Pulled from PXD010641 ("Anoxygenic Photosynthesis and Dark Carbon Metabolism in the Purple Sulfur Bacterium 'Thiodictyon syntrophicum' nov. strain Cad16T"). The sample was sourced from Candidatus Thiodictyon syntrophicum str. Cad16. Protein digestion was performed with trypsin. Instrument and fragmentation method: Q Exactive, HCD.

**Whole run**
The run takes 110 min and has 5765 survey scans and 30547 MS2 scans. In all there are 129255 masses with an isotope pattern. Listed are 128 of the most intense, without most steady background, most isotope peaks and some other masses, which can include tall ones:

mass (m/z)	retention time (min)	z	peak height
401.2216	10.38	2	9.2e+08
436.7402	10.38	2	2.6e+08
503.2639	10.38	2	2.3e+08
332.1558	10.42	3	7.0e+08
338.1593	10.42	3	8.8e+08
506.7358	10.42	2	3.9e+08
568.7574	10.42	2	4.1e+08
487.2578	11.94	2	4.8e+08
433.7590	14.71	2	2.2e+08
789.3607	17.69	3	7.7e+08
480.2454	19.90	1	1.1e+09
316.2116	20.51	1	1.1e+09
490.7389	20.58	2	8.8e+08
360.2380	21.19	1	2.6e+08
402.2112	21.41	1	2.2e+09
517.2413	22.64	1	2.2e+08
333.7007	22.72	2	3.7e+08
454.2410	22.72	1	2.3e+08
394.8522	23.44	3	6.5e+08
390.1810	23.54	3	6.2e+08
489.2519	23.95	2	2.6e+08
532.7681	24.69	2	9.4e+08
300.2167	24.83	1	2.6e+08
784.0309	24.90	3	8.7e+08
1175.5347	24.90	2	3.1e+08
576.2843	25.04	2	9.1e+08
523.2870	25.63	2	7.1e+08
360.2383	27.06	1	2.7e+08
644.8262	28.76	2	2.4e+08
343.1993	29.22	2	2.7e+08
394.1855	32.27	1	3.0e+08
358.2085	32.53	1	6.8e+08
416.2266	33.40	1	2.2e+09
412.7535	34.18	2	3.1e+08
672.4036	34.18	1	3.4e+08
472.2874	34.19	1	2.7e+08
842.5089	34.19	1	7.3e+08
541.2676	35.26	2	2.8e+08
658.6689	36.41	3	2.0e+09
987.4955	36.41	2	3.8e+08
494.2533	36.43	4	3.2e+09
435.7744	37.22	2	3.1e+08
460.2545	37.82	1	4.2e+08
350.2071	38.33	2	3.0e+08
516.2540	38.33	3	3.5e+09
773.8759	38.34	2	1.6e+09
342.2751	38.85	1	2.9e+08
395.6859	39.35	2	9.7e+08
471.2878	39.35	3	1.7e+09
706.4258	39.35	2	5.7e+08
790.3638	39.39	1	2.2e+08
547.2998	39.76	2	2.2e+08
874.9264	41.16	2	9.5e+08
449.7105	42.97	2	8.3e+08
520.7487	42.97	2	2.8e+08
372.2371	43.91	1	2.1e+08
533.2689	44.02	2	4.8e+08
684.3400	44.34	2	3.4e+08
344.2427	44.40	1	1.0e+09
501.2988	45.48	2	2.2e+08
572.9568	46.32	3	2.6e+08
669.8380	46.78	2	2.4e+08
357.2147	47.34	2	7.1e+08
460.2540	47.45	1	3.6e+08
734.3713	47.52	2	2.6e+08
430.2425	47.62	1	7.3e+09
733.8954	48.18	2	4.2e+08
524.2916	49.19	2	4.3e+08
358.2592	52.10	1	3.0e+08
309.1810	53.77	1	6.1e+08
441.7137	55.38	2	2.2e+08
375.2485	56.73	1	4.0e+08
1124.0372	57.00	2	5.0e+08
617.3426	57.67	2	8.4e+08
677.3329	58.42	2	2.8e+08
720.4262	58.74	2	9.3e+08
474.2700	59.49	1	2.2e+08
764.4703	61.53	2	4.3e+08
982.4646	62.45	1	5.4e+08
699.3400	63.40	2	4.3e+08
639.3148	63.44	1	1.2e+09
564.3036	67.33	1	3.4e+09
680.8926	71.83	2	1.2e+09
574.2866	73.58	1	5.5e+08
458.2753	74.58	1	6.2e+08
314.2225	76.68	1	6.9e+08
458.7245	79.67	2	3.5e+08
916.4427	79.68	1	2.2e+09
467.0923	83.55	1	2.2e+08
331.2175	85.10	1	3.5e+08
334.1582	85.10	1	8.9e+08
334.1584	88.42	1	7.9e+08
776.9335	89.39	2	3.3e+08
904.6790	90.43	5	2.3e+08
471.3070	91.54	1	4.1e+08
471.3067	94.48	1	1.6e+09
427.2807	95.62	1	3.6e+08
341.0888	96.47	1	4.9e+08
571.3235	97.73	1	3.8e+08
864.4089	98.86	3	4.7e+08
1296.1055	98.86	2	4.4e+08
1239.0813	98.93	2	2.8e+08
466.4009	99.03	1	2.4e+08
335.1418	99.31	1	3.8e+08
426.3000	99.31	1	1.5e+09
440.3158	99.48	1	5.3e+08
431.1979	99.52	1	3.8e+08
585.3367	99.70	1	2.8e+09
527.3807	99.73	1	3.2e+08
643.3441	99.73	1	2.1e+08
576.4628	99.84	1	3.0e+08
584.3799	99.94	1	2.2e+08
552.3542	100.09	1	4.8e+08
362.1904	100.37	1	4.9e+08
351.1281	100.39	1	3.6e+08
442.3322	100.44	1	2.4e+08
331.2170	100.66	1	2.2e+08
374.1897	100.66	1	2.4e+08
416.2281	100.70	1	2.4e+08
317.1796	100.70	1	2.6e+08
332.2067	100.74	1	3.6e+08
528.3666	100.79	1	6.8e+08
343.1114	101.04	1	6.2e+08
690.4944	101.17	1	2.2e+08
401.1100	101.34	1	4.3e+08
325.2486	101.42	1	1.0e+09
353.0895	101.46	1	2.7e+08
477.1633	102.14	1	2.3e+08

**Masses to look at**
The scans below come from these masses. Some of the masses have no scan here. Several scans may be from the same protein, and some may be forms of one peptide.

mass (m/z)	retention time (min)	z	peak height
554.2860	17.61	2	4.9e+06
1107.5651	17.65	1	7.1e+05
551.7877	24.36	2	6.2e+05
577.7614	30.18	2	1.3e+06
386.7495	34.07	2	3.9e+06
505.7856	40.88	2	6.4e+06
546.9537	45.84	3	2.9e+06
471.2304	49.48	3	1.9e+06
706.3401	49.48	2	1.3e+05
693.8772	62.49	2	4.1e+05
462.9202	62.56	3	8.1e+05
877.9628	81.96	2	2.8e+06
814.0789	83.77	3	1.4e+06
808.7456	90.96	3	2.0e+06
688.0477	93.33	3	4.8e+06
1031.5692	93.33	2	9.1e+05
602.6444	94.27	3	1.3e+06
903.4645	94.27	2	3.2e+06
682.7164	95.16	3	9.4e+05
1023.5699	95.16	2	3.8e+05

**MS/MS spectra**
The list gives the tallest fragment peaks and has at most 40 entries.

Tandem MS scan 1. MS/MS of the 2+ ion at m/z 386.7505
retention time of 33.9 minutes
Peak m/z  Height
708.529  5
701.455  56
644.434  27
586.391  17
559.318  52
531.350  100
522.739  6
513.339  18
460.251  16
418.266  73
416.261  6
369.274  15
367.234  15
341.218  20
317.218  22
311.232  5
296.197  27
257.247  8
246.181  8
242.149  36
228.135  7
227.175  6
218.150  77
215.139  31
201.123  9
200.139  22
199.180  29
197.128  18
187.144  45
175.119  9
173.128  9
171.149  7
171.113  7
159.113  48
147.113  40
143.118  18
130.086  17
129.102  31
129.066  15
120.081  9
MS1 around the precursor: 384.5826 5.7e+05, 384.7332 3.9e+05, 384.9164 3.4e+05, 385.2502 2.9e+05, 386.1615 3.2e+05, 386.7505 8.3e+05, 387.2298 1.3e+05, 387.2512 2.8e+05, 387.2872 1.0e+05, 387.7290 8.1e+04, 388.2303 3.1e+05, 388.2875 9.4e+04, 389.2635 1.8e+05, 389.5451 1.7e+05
Match: AGLLTVAK (confident, 99%)
Source protein: Aconitate hydratase B (THSYN_10410, A0A2K8U8E1, Candidatus Thiodictyon)
Fragment ions:
129.066  b2
129.102  y1-H2O
130.086  y1-NH3
143.118  internal GL-CO
147.113  y1
171.113  internal GL
187.144  internal LT-CO
197.128  internal LT-H2O
199.180  internal LL-CO
200.139  y2-H2O
201.123  y2-NH3
215.139  internal LT
218.150  y2
227.175  internal LL
242.149  b3
317.218  y3
418.266  y4
513.339  y5-H2O
531.350  y5
644.434  y6
701.455  y7

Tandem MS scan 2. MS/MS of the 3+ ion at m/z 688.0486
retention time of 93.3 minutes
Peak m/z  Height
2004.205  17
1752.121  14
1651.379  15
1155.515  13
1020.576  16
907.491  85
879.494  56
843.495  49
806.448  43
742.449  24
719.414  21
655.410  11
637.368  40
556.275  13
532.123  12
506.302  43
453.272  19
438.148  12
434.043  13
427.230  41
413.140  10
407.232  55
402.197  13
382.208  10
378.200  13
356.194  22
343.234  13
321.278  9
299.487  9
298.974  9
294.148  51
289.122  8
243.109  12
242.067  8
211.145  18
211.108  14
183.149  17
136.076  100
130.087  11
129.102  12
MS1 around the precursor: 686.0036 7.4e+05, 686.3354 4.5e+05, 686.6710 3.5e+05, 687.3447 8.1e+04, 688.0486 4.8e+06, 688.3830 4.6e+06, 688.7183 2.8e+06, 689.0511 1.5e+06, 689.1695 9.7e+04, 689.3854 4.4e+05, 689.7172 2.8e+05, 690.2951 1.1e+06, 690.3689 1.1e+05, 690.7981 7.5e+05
Match: LNQAPIIEYLTSNVVLM(+15.99)K (confident, 99%)
Source protein: Aconitate hydratase B (THSYN_10410, A0A2K8U8E1, Candidatus Thiodictyon)
Fragment ions:
129.102  y1-H2O
130.087  y1-NH3
136.076  imm. Y
183.149  internal PI-CO
211.108  b2-NH3
211.145  internal PI
243.109  internal NQ
294.148  y2
343.234  y3-CH4SO
356.194  b3
378.200  internal YLT
402.197  internal TSNV
407.232  y3
427.230  b4
453.272  internal PIIE
506.302  y4
637.368  b6
655.410  y6-CH4SO
719.414  y6
742.449  y7-CH4SO
806.448  y7
843.495  y8-CH4SO
879.494  b8
907.491  y8
1020.576  y9

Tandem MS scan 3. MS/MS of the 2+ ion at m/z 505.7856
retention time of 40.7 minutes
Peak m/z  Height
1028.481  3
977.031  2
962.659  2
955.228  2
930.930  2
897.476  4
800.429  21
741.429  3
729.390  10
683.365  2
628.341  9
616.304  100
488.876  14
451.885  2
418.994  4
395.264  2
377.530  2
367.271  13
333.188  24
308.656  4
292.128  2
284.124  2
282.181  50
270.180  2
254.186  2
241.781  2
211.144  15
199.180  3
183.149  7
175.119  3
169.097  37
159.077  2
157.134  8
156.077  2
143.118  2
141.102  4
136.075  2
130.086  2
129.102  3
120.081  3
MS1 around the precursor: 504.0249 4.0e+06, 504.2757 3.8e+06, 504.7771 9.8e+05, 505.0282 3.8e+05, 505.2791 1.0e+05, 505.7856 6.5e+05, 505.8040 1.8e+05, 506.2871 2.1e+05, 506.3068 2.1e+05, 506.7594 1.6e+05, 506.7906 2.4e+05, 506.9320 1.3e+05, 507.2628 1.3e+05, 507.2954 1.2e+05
Match: LPAIPADTGR (confident, 99%)
Source protein: Aconitate hydratase B (THSYN_10410, A0A2K8U8E1, Candidatus Thiodictyon)
Fragment ions:
141.102  internal PA-CO
159.077  internal TG
169.097  internal PA
175.119  y1
183.149  a2
211.144  b2
254.186  a3
282.181  b3
284.124  internal PAD
308.656  y6++
333.188  y3
367.271  a4
395.264  b4
616.304  y6
729.390  y7
800.429  y8
897.476  y9

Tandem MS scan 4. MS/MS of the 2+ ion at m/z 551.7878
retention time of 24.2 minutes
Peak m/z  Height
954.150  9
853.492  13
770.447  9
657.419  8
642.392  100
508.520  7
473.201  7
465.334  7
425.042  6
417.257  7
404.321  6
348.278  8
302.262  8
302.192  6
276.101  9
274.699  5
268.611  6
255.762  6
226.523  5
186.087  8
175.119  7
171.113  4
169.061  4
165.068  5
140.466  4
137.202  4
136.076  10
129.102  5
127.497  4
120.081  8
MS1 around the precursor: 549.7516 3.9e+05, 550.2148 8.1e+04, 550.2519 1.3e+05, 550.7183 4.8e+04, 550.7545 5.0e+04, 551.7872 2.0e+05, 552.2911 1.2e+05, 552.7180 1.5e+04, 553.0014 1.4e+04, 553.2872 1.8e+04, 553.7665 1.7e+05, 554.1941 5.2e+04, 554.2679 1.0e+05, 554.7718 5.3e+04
Match: GQM(+15.99)QPGVTLR (probable, 90%)
Source protein: Aconitate hydratase B (THSYN_10410, A0A2K8U8E1, Candidatus Thiodictyon)
Fragment ions:
169.061  b2-NH3
175.119  y1
186.087  b2
276.101  internal QM(+15.99)
642.392  y6
770.447  y7
853.492  y8-CH4SO

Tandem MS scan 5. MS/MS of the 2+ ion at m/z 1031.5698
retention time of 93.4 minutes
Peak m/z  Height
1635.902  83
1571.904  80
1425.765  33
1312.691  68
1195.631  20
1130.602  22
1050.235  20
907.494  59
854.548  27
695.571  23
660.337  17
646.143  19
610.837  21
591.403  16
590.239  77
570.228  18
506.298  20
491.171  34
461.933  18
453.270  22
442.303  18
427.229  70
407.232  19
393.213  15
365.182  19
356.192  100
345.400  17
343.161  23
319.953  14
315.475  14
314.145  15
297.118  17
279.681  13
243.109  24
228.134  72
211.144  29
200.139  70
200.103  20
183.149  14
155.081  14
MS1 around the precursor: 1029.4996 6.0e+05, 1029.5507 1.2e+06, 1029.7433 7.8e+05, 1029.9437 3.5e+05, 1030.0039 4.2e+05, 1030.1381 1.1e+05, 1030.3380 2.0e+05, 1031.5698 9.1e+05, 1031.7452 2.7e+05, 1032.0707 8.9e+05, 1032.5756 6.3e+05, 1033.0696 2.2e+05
The same neutral mass as scan 2, at another charge and at about the same time. Recurring here: scan 2's b3, b4, y3, y4 and y8.
Match: LNQAPIIEYLTSNVVLM(+15.99)K (probable, 90%)
Source protein: Aconitate hydratase B (THSYN_10410, A0A2K8U8E1, Candidatus Thiodictyon)
Fragment ions:
183.149  internal PI-CO
200.103  internal QA
200.139  a2
211.144  internal PI
228.134  b2
243.109  internal NQ
314.145  internal NQA
356.192  b3
407.232  y3
427.229  b4
442.303  y4-CH4SO
453.270  internal PIIE
506.298  y4
907.494  y8
1312.691  y11
1425.765  y12
1571.904  y14-CH4SO
1635.902  y14

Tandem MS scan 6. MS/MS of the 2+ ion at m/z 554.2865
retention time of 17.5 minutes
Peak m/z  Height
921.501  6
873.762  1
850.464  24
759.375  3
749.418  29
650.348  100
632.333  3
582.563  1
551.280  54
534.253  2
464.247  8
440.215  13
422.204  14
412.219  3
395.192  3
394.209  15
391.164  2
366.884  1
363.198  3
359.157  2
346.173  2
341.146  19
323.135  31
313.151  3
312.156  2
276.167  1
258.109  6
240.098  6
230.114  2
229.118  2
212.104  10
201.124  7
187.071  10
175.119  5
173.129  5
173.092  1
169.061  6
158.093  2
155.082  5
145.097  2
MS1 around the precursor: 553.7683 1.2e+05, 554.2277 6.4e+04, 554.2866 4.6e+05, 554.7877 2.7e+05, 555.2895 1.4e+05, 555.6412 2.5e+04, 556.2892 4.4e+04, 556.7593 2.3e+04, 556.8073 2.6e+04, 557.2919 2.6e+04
Match: EGATVVSTSTR (confident, 99%)
Source protein: Aconitate hydratase B (THSYN_10410, A0A2K8U8E1, Candidatus Thiodictyon)
Fragment ions:
145.097  internal AT-CO
155.082  internal AT-H2O
158.093  y1-NH3
169.061  b2-H2O
173.092  internal AT
173.129  internal TV-CO
175.119  y1
187.071  b2
201.124  internal TV
230.114  a3
240.098  b3-H2O
258.109  b3
276.167  y2
341.146  b4-H2O
346.173  y3-NH3
359.157  b4
363.198  y3
440.215  b5-H2O
464.247  y4
534.253  y5-NH3
551.280  y5
632.333  y6-H2O
650.348  y6
749.418  y7
850.464  y8
921.501  y9

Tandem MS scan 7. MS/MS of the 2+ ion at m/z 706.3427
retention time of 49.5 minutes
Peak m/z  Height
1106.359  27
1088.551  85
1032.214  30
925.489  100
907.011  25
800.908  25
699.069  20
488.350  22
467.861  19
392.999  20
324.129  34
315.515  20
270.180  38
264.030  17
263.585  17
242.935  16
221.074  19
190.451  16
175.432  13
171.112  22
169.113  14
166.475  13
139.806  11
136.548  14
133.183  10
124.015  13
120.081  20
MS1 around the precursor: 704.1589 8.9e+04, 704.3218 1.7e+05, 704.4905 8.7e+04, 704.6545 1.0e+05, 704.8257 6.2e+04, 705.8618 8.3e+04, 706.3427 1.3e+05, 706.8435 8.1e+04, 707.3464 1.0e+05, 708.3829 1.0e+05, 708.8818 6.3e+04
Match: EGHYFTFGVAGAR (possible, 60%) or other (possible, 40%)
Source protein: Aconitate hydratase B (THSYN_10410, A0A2K8U8E1, Candidatus Thiodictyon), if the peptide is right
Fragment ions:
120.081  imm. F
324.129  b3
925.489  y9
1088.551  y10

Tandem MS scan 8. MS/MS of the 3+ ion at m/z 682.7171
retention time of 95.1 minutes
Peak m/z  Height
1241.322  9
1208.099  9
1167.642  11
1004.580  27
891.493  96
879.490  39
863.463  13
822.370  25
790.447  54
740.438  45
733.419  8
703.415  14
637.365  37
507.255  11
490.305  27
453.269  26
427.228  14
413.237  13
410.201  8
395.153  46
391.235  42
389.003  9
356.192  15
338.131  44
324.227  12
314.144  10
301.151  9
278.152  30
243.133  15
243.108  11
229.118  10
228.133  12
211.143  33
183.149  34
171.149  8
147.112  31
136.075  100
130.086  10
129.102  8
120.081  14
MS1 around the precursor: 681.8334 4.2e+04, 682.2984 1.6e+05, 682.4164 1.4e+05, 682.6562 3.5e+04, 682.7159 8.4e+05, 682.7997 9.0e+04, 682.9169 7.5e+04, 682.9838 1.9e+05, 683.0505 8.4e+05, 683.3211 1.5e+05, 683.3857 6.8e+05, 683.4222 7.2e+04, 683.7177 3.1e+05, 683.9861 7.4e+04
Against scan 2, this peptide measures about 15.99 Da lighter. Shared peaks include that scan's b3, b4, b6 and b8. Moved by the same mass: that scan's y2 to 278.152, y3 to 391.235, y4 to 490.305, y6 to 703.415, y7 to 790.447.
Match: LNQAPIIEYLTSNVVLMK (confident, 99%)
Source protein: Aconitate hydratase B (THSYN_10410, A0A2K8U8E1, Candidatus Thiodictyon)
Fragment ions:
129.102  y1-H2O
130.086  y1-NH3
136.075  imm. Y
147.112  y1
183.149  internal PI-CO
211.143  internal PI
228.133  b2
243.108  internal NQ
243.133  internal IE
278.152  y2
301.151  internal SNV
314.144  internal NQA
324.227  internal PII
356.192  b3
391.235  y3
410.201  b4-NH3
427.228  b4
453.269  internal PIIE
490.305  y4
507.255  b5-NH3
637.365  b6
703.415  y6
733.419  b7-NH3
790.447  y7
879.490  b8
891.493  y8
1004.580  y9
1167.642  y10

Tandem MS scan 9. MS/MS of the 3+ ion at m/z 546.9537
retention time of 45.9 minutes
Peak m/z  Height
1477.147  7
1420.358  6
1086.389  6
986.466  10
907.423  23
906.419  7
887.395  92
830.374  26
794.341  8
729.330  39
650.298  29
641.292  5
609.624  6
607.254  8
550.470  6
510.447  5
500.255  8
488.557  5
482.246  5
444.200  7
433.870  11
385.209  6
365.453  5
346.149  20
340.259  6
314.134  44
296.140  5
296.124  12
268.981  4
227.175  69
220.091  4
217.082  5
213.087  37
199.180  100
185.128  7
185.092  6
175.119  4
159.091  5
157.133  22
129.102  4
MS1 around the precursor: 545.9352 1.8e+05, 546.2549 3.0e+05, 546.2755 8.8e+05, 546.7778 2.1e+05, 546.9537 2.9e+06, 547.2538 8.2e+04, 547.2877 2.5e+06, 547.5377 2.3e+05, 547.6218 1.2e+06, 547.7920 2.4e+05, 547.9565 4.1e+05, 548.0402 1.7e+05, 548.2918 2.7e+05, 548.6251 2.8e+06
Match: LLLPDTVGTGGDSHTR (confident, 99%)
Source protein: Aconitate hydratase B (THSYN_10410, A0A2K8U8E1, Candidatus Thiodictyon)
Fragment ions:
175.119  y1
185.092  internal PD-CO
199.180  a2
213.087  internal PD
217.082  internal DT
227.175  b2
296.124  internal PDT-H2O
314.134  internal PDT
340.259  b3
433.870  y13+++
444.200  y9++
482.246  y4-H2O
500.255  y4
641.292  y13-H2O++
650.298  y13++
729.330  y7
830.374  y8
887.395  y9
986.466  y10

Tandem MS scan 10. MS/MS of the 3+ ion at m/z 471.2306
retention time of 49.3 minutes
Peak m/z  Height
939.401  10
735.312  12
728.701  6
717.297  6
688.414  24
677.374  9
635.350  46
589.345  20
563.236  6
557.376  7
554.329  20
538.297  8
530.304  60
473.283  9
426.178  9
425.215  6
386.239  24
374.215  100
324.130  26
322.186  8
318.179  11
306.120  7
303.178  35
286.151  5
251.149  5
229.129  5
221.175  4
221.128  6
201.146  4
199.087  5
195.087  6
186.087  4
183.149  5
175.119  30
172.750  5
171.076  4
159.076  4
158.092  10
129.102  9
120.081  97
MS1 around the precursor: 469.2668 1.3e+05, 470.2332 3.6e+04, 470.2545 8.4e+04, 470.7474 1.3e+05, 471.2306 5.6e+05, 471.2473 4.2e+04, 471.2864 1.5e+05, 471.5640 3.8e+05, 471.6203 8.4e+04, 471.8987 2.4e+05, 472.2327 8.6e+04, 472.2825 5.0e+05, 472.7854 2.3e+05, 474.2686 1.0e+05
Match: EGHYFTFGVAGAR (confident, 99%)
Source protein: Aconitate hydratase B (THSYN_10410, A0A2K8U8E1, Candidatus Thiodictyon)
Fragment ions:
120.081  imm. F
158.092  y1-NH3
159.076  a2
175.119  y1
195.087  internal GH
229.129  y2-NH3
286.151  y3-NH3
303.178  y3
306.120  b3-H2O
324.130  b3
374.215  y4
473.283  y5
530.304  y6
677.374  y7
717.297  b6-H2O
735.312  b6
939.401  b8

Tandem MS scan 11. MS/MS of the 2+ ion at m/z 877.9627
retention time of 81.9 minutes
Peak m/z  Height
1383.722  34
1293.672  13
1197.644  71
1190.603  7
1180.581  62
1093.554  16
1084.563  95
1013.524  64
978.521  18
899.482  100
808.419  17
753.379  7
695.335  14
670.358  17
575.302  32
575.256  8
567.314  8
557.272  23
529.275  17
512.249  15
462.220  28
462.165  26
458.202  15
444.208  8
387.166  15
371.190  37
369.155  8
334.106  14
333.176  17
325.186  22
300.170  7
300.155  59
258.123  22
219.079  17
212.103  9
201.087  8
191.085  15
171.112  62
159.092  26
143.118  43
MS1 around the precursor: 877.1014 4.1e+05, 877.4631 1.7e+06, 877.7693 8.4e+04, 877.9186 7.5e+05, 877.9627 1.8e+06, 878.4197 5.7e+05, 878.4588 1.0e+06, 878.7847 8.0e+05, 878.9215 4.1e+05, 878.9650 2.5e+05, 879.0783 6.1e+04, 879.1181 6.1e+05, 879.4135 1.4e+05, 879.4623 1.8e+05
Match: AVEAWLANPNLLEADK via the M+1 peak (confident, 99%)
Source protein: Aconitate hydratase B (THSYN_10410, A0A2K8U8E1, Candidatus Thiodictyon)
Fragment ions:
143.118  a2
159.092  imm. W
171.112  b2
201.087  internal EA
212.103  internal NP
258.123  internal AW
300.155  b3
300.170  internal WL
325.186  internal PNL
333.176  y3
369.155  internal EAW-H2O
371.190  b4
387.166  internal EAW
444.208  y4-H2O
462.220  y4
529.275  a5
557.272  b5
567.314  internal PNLLE
575.302  y5
670.358  b6
899.482  y8
1013.524  y9
1084.563  y10
1197.644  y11
1383.722  y12

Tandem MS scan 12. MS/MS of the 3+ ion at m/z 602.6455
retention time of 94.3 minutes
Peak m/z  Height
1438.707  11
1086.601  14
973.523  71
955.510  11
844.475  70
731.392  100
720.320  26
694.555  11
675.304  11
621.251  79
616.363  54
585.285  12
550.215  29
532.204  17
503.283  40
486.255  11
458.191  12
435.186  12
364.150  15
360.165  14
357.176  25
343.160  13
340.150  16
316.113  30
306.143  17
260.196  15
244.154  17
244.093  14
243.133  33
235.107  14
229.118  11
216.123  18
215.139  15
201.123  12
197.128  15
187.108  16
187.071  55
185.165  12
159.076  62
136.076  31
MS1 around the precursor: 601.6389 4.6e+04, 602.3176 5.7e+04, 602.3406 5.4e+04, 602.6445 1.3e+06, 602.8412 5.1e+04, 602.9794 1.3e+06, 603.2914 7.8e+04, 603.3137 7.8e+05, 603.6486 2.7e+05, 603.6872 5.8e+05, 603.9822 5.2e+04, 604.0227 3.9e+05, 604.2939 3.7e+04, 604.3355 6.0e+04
Match: DAEYAAVIEIDLNELK (confident, 99%)
Source protein: Aconitate hydratase B (THSYN_10410, A0A2K8U8E1, Candidatus Thiodictyon)
Fragment ions:
136.076  imm. Y
159.076  a2
187.071  b2
201.123  internal ID-CO
215.139  internal IE-CO
229.118  internal ID
235.107  internal YA
243.133  internal IE
244.093  internal NE
260.196  y2
306.143  internal YAA
316.113  b3
343.160  internal DLN
357.176  internal LNE
364.150  internal AEY
435.186  internal AEYA
486.255  y4-NH3
503.283  y4
532.204  b5-H2O
550.215  b5
616.363  y5
621.251  b6
720.320  b7
731.392  y6
844.475  y7
955.510  y8-H2O
973.523  y8
1086.601  y9

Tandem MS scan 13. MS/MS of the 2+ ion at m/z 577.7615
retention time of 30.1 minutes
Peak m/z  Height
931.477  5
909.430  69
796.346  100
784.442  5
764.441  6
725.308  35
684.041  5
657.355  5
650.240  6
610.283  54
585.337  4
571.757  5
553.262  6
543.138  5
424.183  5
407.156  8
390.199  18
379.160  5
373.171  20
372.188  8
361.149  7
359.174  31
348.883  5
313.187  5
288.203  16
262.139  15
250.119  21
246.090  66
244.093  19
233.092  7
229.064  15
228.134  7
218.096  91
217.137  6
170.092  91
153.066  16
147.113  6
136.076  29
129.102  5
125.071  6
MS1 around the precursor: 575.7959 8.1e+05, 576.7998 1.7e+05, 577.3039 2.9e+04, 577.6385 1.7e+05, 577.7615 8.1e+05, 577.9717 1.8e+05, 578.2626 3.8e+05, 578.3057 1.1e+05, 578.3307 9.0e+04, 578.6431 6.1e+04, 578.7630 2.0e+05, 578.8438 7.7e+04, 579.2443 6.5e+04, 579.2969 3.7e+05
Match: NMIADGYQDK (confident, 99%)
Source protein: Aconitate hydratase B (THSYN_10410, A0A2K8U8E1, Candidatus Thiodictyon)
Fragment ions:
129.102  y1-H2O
136.076  imm. Y
147.113  y1
218.096  a2
229.064  b2-NH3
244.093  internal QD
246.090  b2
262.139  y2
359.174  b3
372.188  y3-H2O
373.171  y3-NH3
390.199  y3
407.156  internal YQD
553.262  y4
610.283  y5
725.308  y6
796.346  y7
909.430  y8

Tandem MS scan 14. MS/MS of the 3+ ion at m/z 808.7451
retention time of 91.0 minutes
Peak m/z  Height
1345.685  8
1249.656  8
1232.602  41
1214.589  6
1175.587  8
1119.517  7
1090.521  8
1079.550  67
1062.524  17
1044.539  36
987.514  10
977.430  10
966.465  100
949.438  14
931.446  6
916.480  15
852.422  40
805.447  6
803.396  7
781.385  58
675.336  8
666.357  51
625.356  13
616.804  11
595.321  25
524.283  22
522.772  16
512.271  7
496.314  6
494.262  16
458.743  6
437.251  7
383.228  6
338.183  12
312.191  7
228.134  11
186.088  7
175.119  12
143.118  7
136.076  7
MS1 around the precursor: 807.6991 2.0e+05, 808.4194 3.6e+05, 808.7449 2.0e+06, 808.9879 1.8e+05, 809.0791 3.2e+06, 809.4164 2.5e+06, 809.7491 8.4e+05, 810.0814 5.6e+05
Match: IPTLAEYQAGMGIINADAASVYR (probable, 95%)
Source protein: Aconitate hydratase B (THSYN_10410, A0A2K8U8E1, Candidatus Thiodictyon)
Fragment ions:
136.076  imm. Y
175.119  y1
186.088  internal NA
228.134  internal IN
312.191  b3
338.183  y2
383.228  internal PTLA
437.251  y3
496.314  b5
512.271  internal PTLAE
524.283  y4
595.321  y5
625.356  b6
666.357  y6
675.336  internal PTLAEY
781.385  y7
852.422  y8
916.480  b8
949.438  y9-NH3
966.465  y9
987.514  b9
1044.539  b10
1062.524  y10-NH3
1079.550  y10
1175.587  b11
1214.589  b12-H2O
1232.602  b12
1249.656  y12
1345.685  b13

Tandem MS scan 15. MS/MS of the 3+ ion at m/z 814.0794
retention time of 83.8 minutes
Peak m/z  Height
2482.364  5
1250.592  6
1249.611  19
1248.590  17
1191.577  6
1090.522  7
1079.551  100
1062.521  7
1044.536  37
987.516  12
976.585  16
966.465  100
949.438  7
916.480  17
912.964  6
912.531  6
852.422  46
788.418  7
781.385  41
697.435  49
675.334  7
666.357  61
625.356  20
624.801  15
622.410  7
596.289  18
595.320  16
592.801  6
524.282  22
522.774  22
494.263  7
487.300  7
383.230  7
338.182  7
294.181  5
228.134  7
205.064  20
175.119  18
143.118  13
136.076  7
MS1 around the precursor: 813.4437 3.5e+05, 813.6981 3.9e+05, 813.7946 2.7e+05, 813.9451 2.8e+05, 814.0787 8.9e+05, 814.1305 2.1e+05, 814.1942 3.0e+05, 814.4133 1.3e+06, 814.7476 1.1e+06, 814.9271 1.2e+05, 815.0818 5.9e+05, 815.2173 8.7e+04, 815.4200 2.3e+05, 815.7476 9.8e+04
Relative to scan 14, this peptide measures about 16.00 Da heavier. Recurring here: that scan's y2, y4, y5, y6, y7, y8, y9 and y10. Shifted by that mass: scan 14's b11 to 1191.577, b12 to 1248.590.
Match: IPTLAEYQAGM(+15.99)GIINADAASVYR (probable, 95%)
Source protein: Aconitate hydratase B (THSYN_10410, A0A2K8U8E1, Candidatus Thiodictyon)
Fragment ions:
136.076  imm. Y
175.119  y1
205.064  internal GM(+15.99)
228.134  internal IN
294.181  b3-H2O
338.182  y2
383.230  internal PTLA
524.282  y4
595.320  y5
625.356  b6
666.357  y6
675.334  internal PTLAEY
781.385  y7
788.418  b7
852.422  y8
916.480  b8
949.438  y9-NH3
966.465  y9
987.516  b9
1044.536  b10
1062.521  y10-NH3
1079.551  y10
1191.577  b11
1248.590  b12

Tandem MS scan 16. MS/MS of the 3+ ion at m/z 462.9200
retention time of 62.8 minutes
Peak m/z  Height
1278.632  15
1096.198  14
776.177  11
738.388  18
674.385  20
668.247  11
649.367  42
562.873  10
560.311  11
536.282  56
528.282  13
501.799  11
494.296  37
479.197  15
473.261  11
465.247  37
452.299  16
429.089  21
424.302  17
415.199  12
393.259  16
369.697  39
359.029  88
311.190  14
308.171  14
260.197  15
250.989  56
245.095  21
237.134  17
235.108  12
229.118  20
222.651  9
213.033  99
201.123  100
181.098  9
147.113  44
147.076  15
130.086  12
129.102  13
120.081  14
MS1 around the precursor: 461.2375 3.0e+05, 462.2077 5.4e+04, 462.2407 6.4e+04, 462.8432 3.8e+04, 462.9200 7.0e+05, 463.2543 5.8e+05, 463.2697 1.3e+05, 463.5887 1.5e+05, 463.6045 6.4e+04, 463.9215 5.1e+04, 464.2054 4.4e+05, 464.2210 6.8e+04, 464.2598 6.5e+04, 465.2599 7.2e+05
Match: DLVHAIPM(+15.99)YAIK (confident, 99%)
Source protein: Aconitate hydratase B (THSYN_10410, A0A2K8U8E1, Candidatus Thiodictyon)
Fragment ions:
129.102  y1-H2O
130.086  y1-NH3
147.113  y1
201.123  a2
229.118  b2
235.108  internal YA
237.134  internal VH
245.095  internal PM(+15.99)
260.197  y2
308.171  internal VHA
369.697  y6++
465.247  b4
479.197  internal PM(+15.99)YA
494.296  y4
536.282  b5
649.367  b6
674.385  y6-CH4SO
738.388  y6

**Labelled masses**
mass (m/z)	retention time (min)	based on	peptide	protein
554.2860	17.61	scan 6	EGATVVSTSTR	Aconitate hydratase B (A0A2K8U8E1)
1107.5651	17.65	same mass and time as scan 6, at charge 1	EGATVVSTSTR	Aconitate hydratase B (A0A2K8U8E1)
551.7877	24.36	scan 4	GQM(+15.99)QPGVTLR	Aconitate hydratase B (A0A2K8U8E1)
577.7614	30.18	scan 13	NMIADGYQDK	Aconitate hydratase B (A0A2K8U8E1)
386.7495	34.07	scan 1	AGLLTVAK	Aconitate hydratase B (A0A2K8U8E1)
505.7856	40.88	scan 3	LPAIPADTGR	Aconitate hydratase B (A0A2K8U8E1)
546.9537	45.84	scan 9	LLLPDTVGTGGDSHTR	Aconitate hydratase B (A0A2K8U8E1)
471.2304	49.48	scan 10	EGHYFTFGVAGAR	Aconitate hydratase B (A0A2K8U8E1)
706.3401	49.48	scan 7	EGHYFTFGVAGAR (uncertain)	Aconitate hydratase B (A0A2K8U8E1), if the peptide is right
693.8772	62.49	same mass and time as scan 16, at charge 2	DLVHAIPM(+15.99)YAIK	Aconitate hydratase B (A0A2K8U8E1)
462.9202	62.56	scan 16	DLVHAIPM(+15.99)YAIK	Aconitate hydratase B (A0A2K8U8E1)
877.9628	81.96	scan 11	AVEAWLANPNLLEADK via the M+1 peak	Aconitate hydratase B (A0A2K8U8E1)
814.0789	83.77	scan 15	IPTLAEYQAGM(+15.99)GIINADAASVYR	Aconitate hydratase B (A0A2K8U8E1)
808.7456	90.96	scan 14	IPTLAEYQAGMGIINADAASVYR	Aconitate hydratase B (A0A2K8U8E1)
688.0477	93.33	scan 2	LNQAPIIEYLTSNVVLM(+15.99)K	Aconitate hydratase B (A0A2K8U8E1)
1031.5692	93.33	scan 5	LNQAPIIEYLTSNVVLM(+15.99)K	Aconitate hydratase B (A0A2K8U8E1)
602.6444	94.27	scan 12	DAEYAAVIEIDLNELK	Aconitate hydratase B (A0A2K8U8E1)
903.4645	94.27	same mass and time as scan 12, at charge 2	DAEYAAVIEIDLNELK	Aconitate hydratase B (A0A2K8U8E1)
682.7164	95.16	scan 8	LNQAPIIEYLTSNVVLMK	Aconitate hydratase B (A0A2K8U8E1)
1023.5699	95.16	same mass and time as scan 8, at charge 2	LNQAPIIEYLTSNVVLMK	Aconitate hydratase B (A0A2K8U8E1)

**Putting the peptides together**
- Scans 1, 2, 3, 4, 5, 6, 8, 9, 10, 11, 12, 13, 14, 15 and 16: 12 peptides of Aconitate hydratase B (THSYN_10410, A0A2K8U8E1, Candidatus Thiodictyon). These scans cover residues 371-380, 489-504, 541-570, 614-641, 650-681, 753-765, 783-793 and 822-844 of its 862 residues. Scan 7 may belong here too.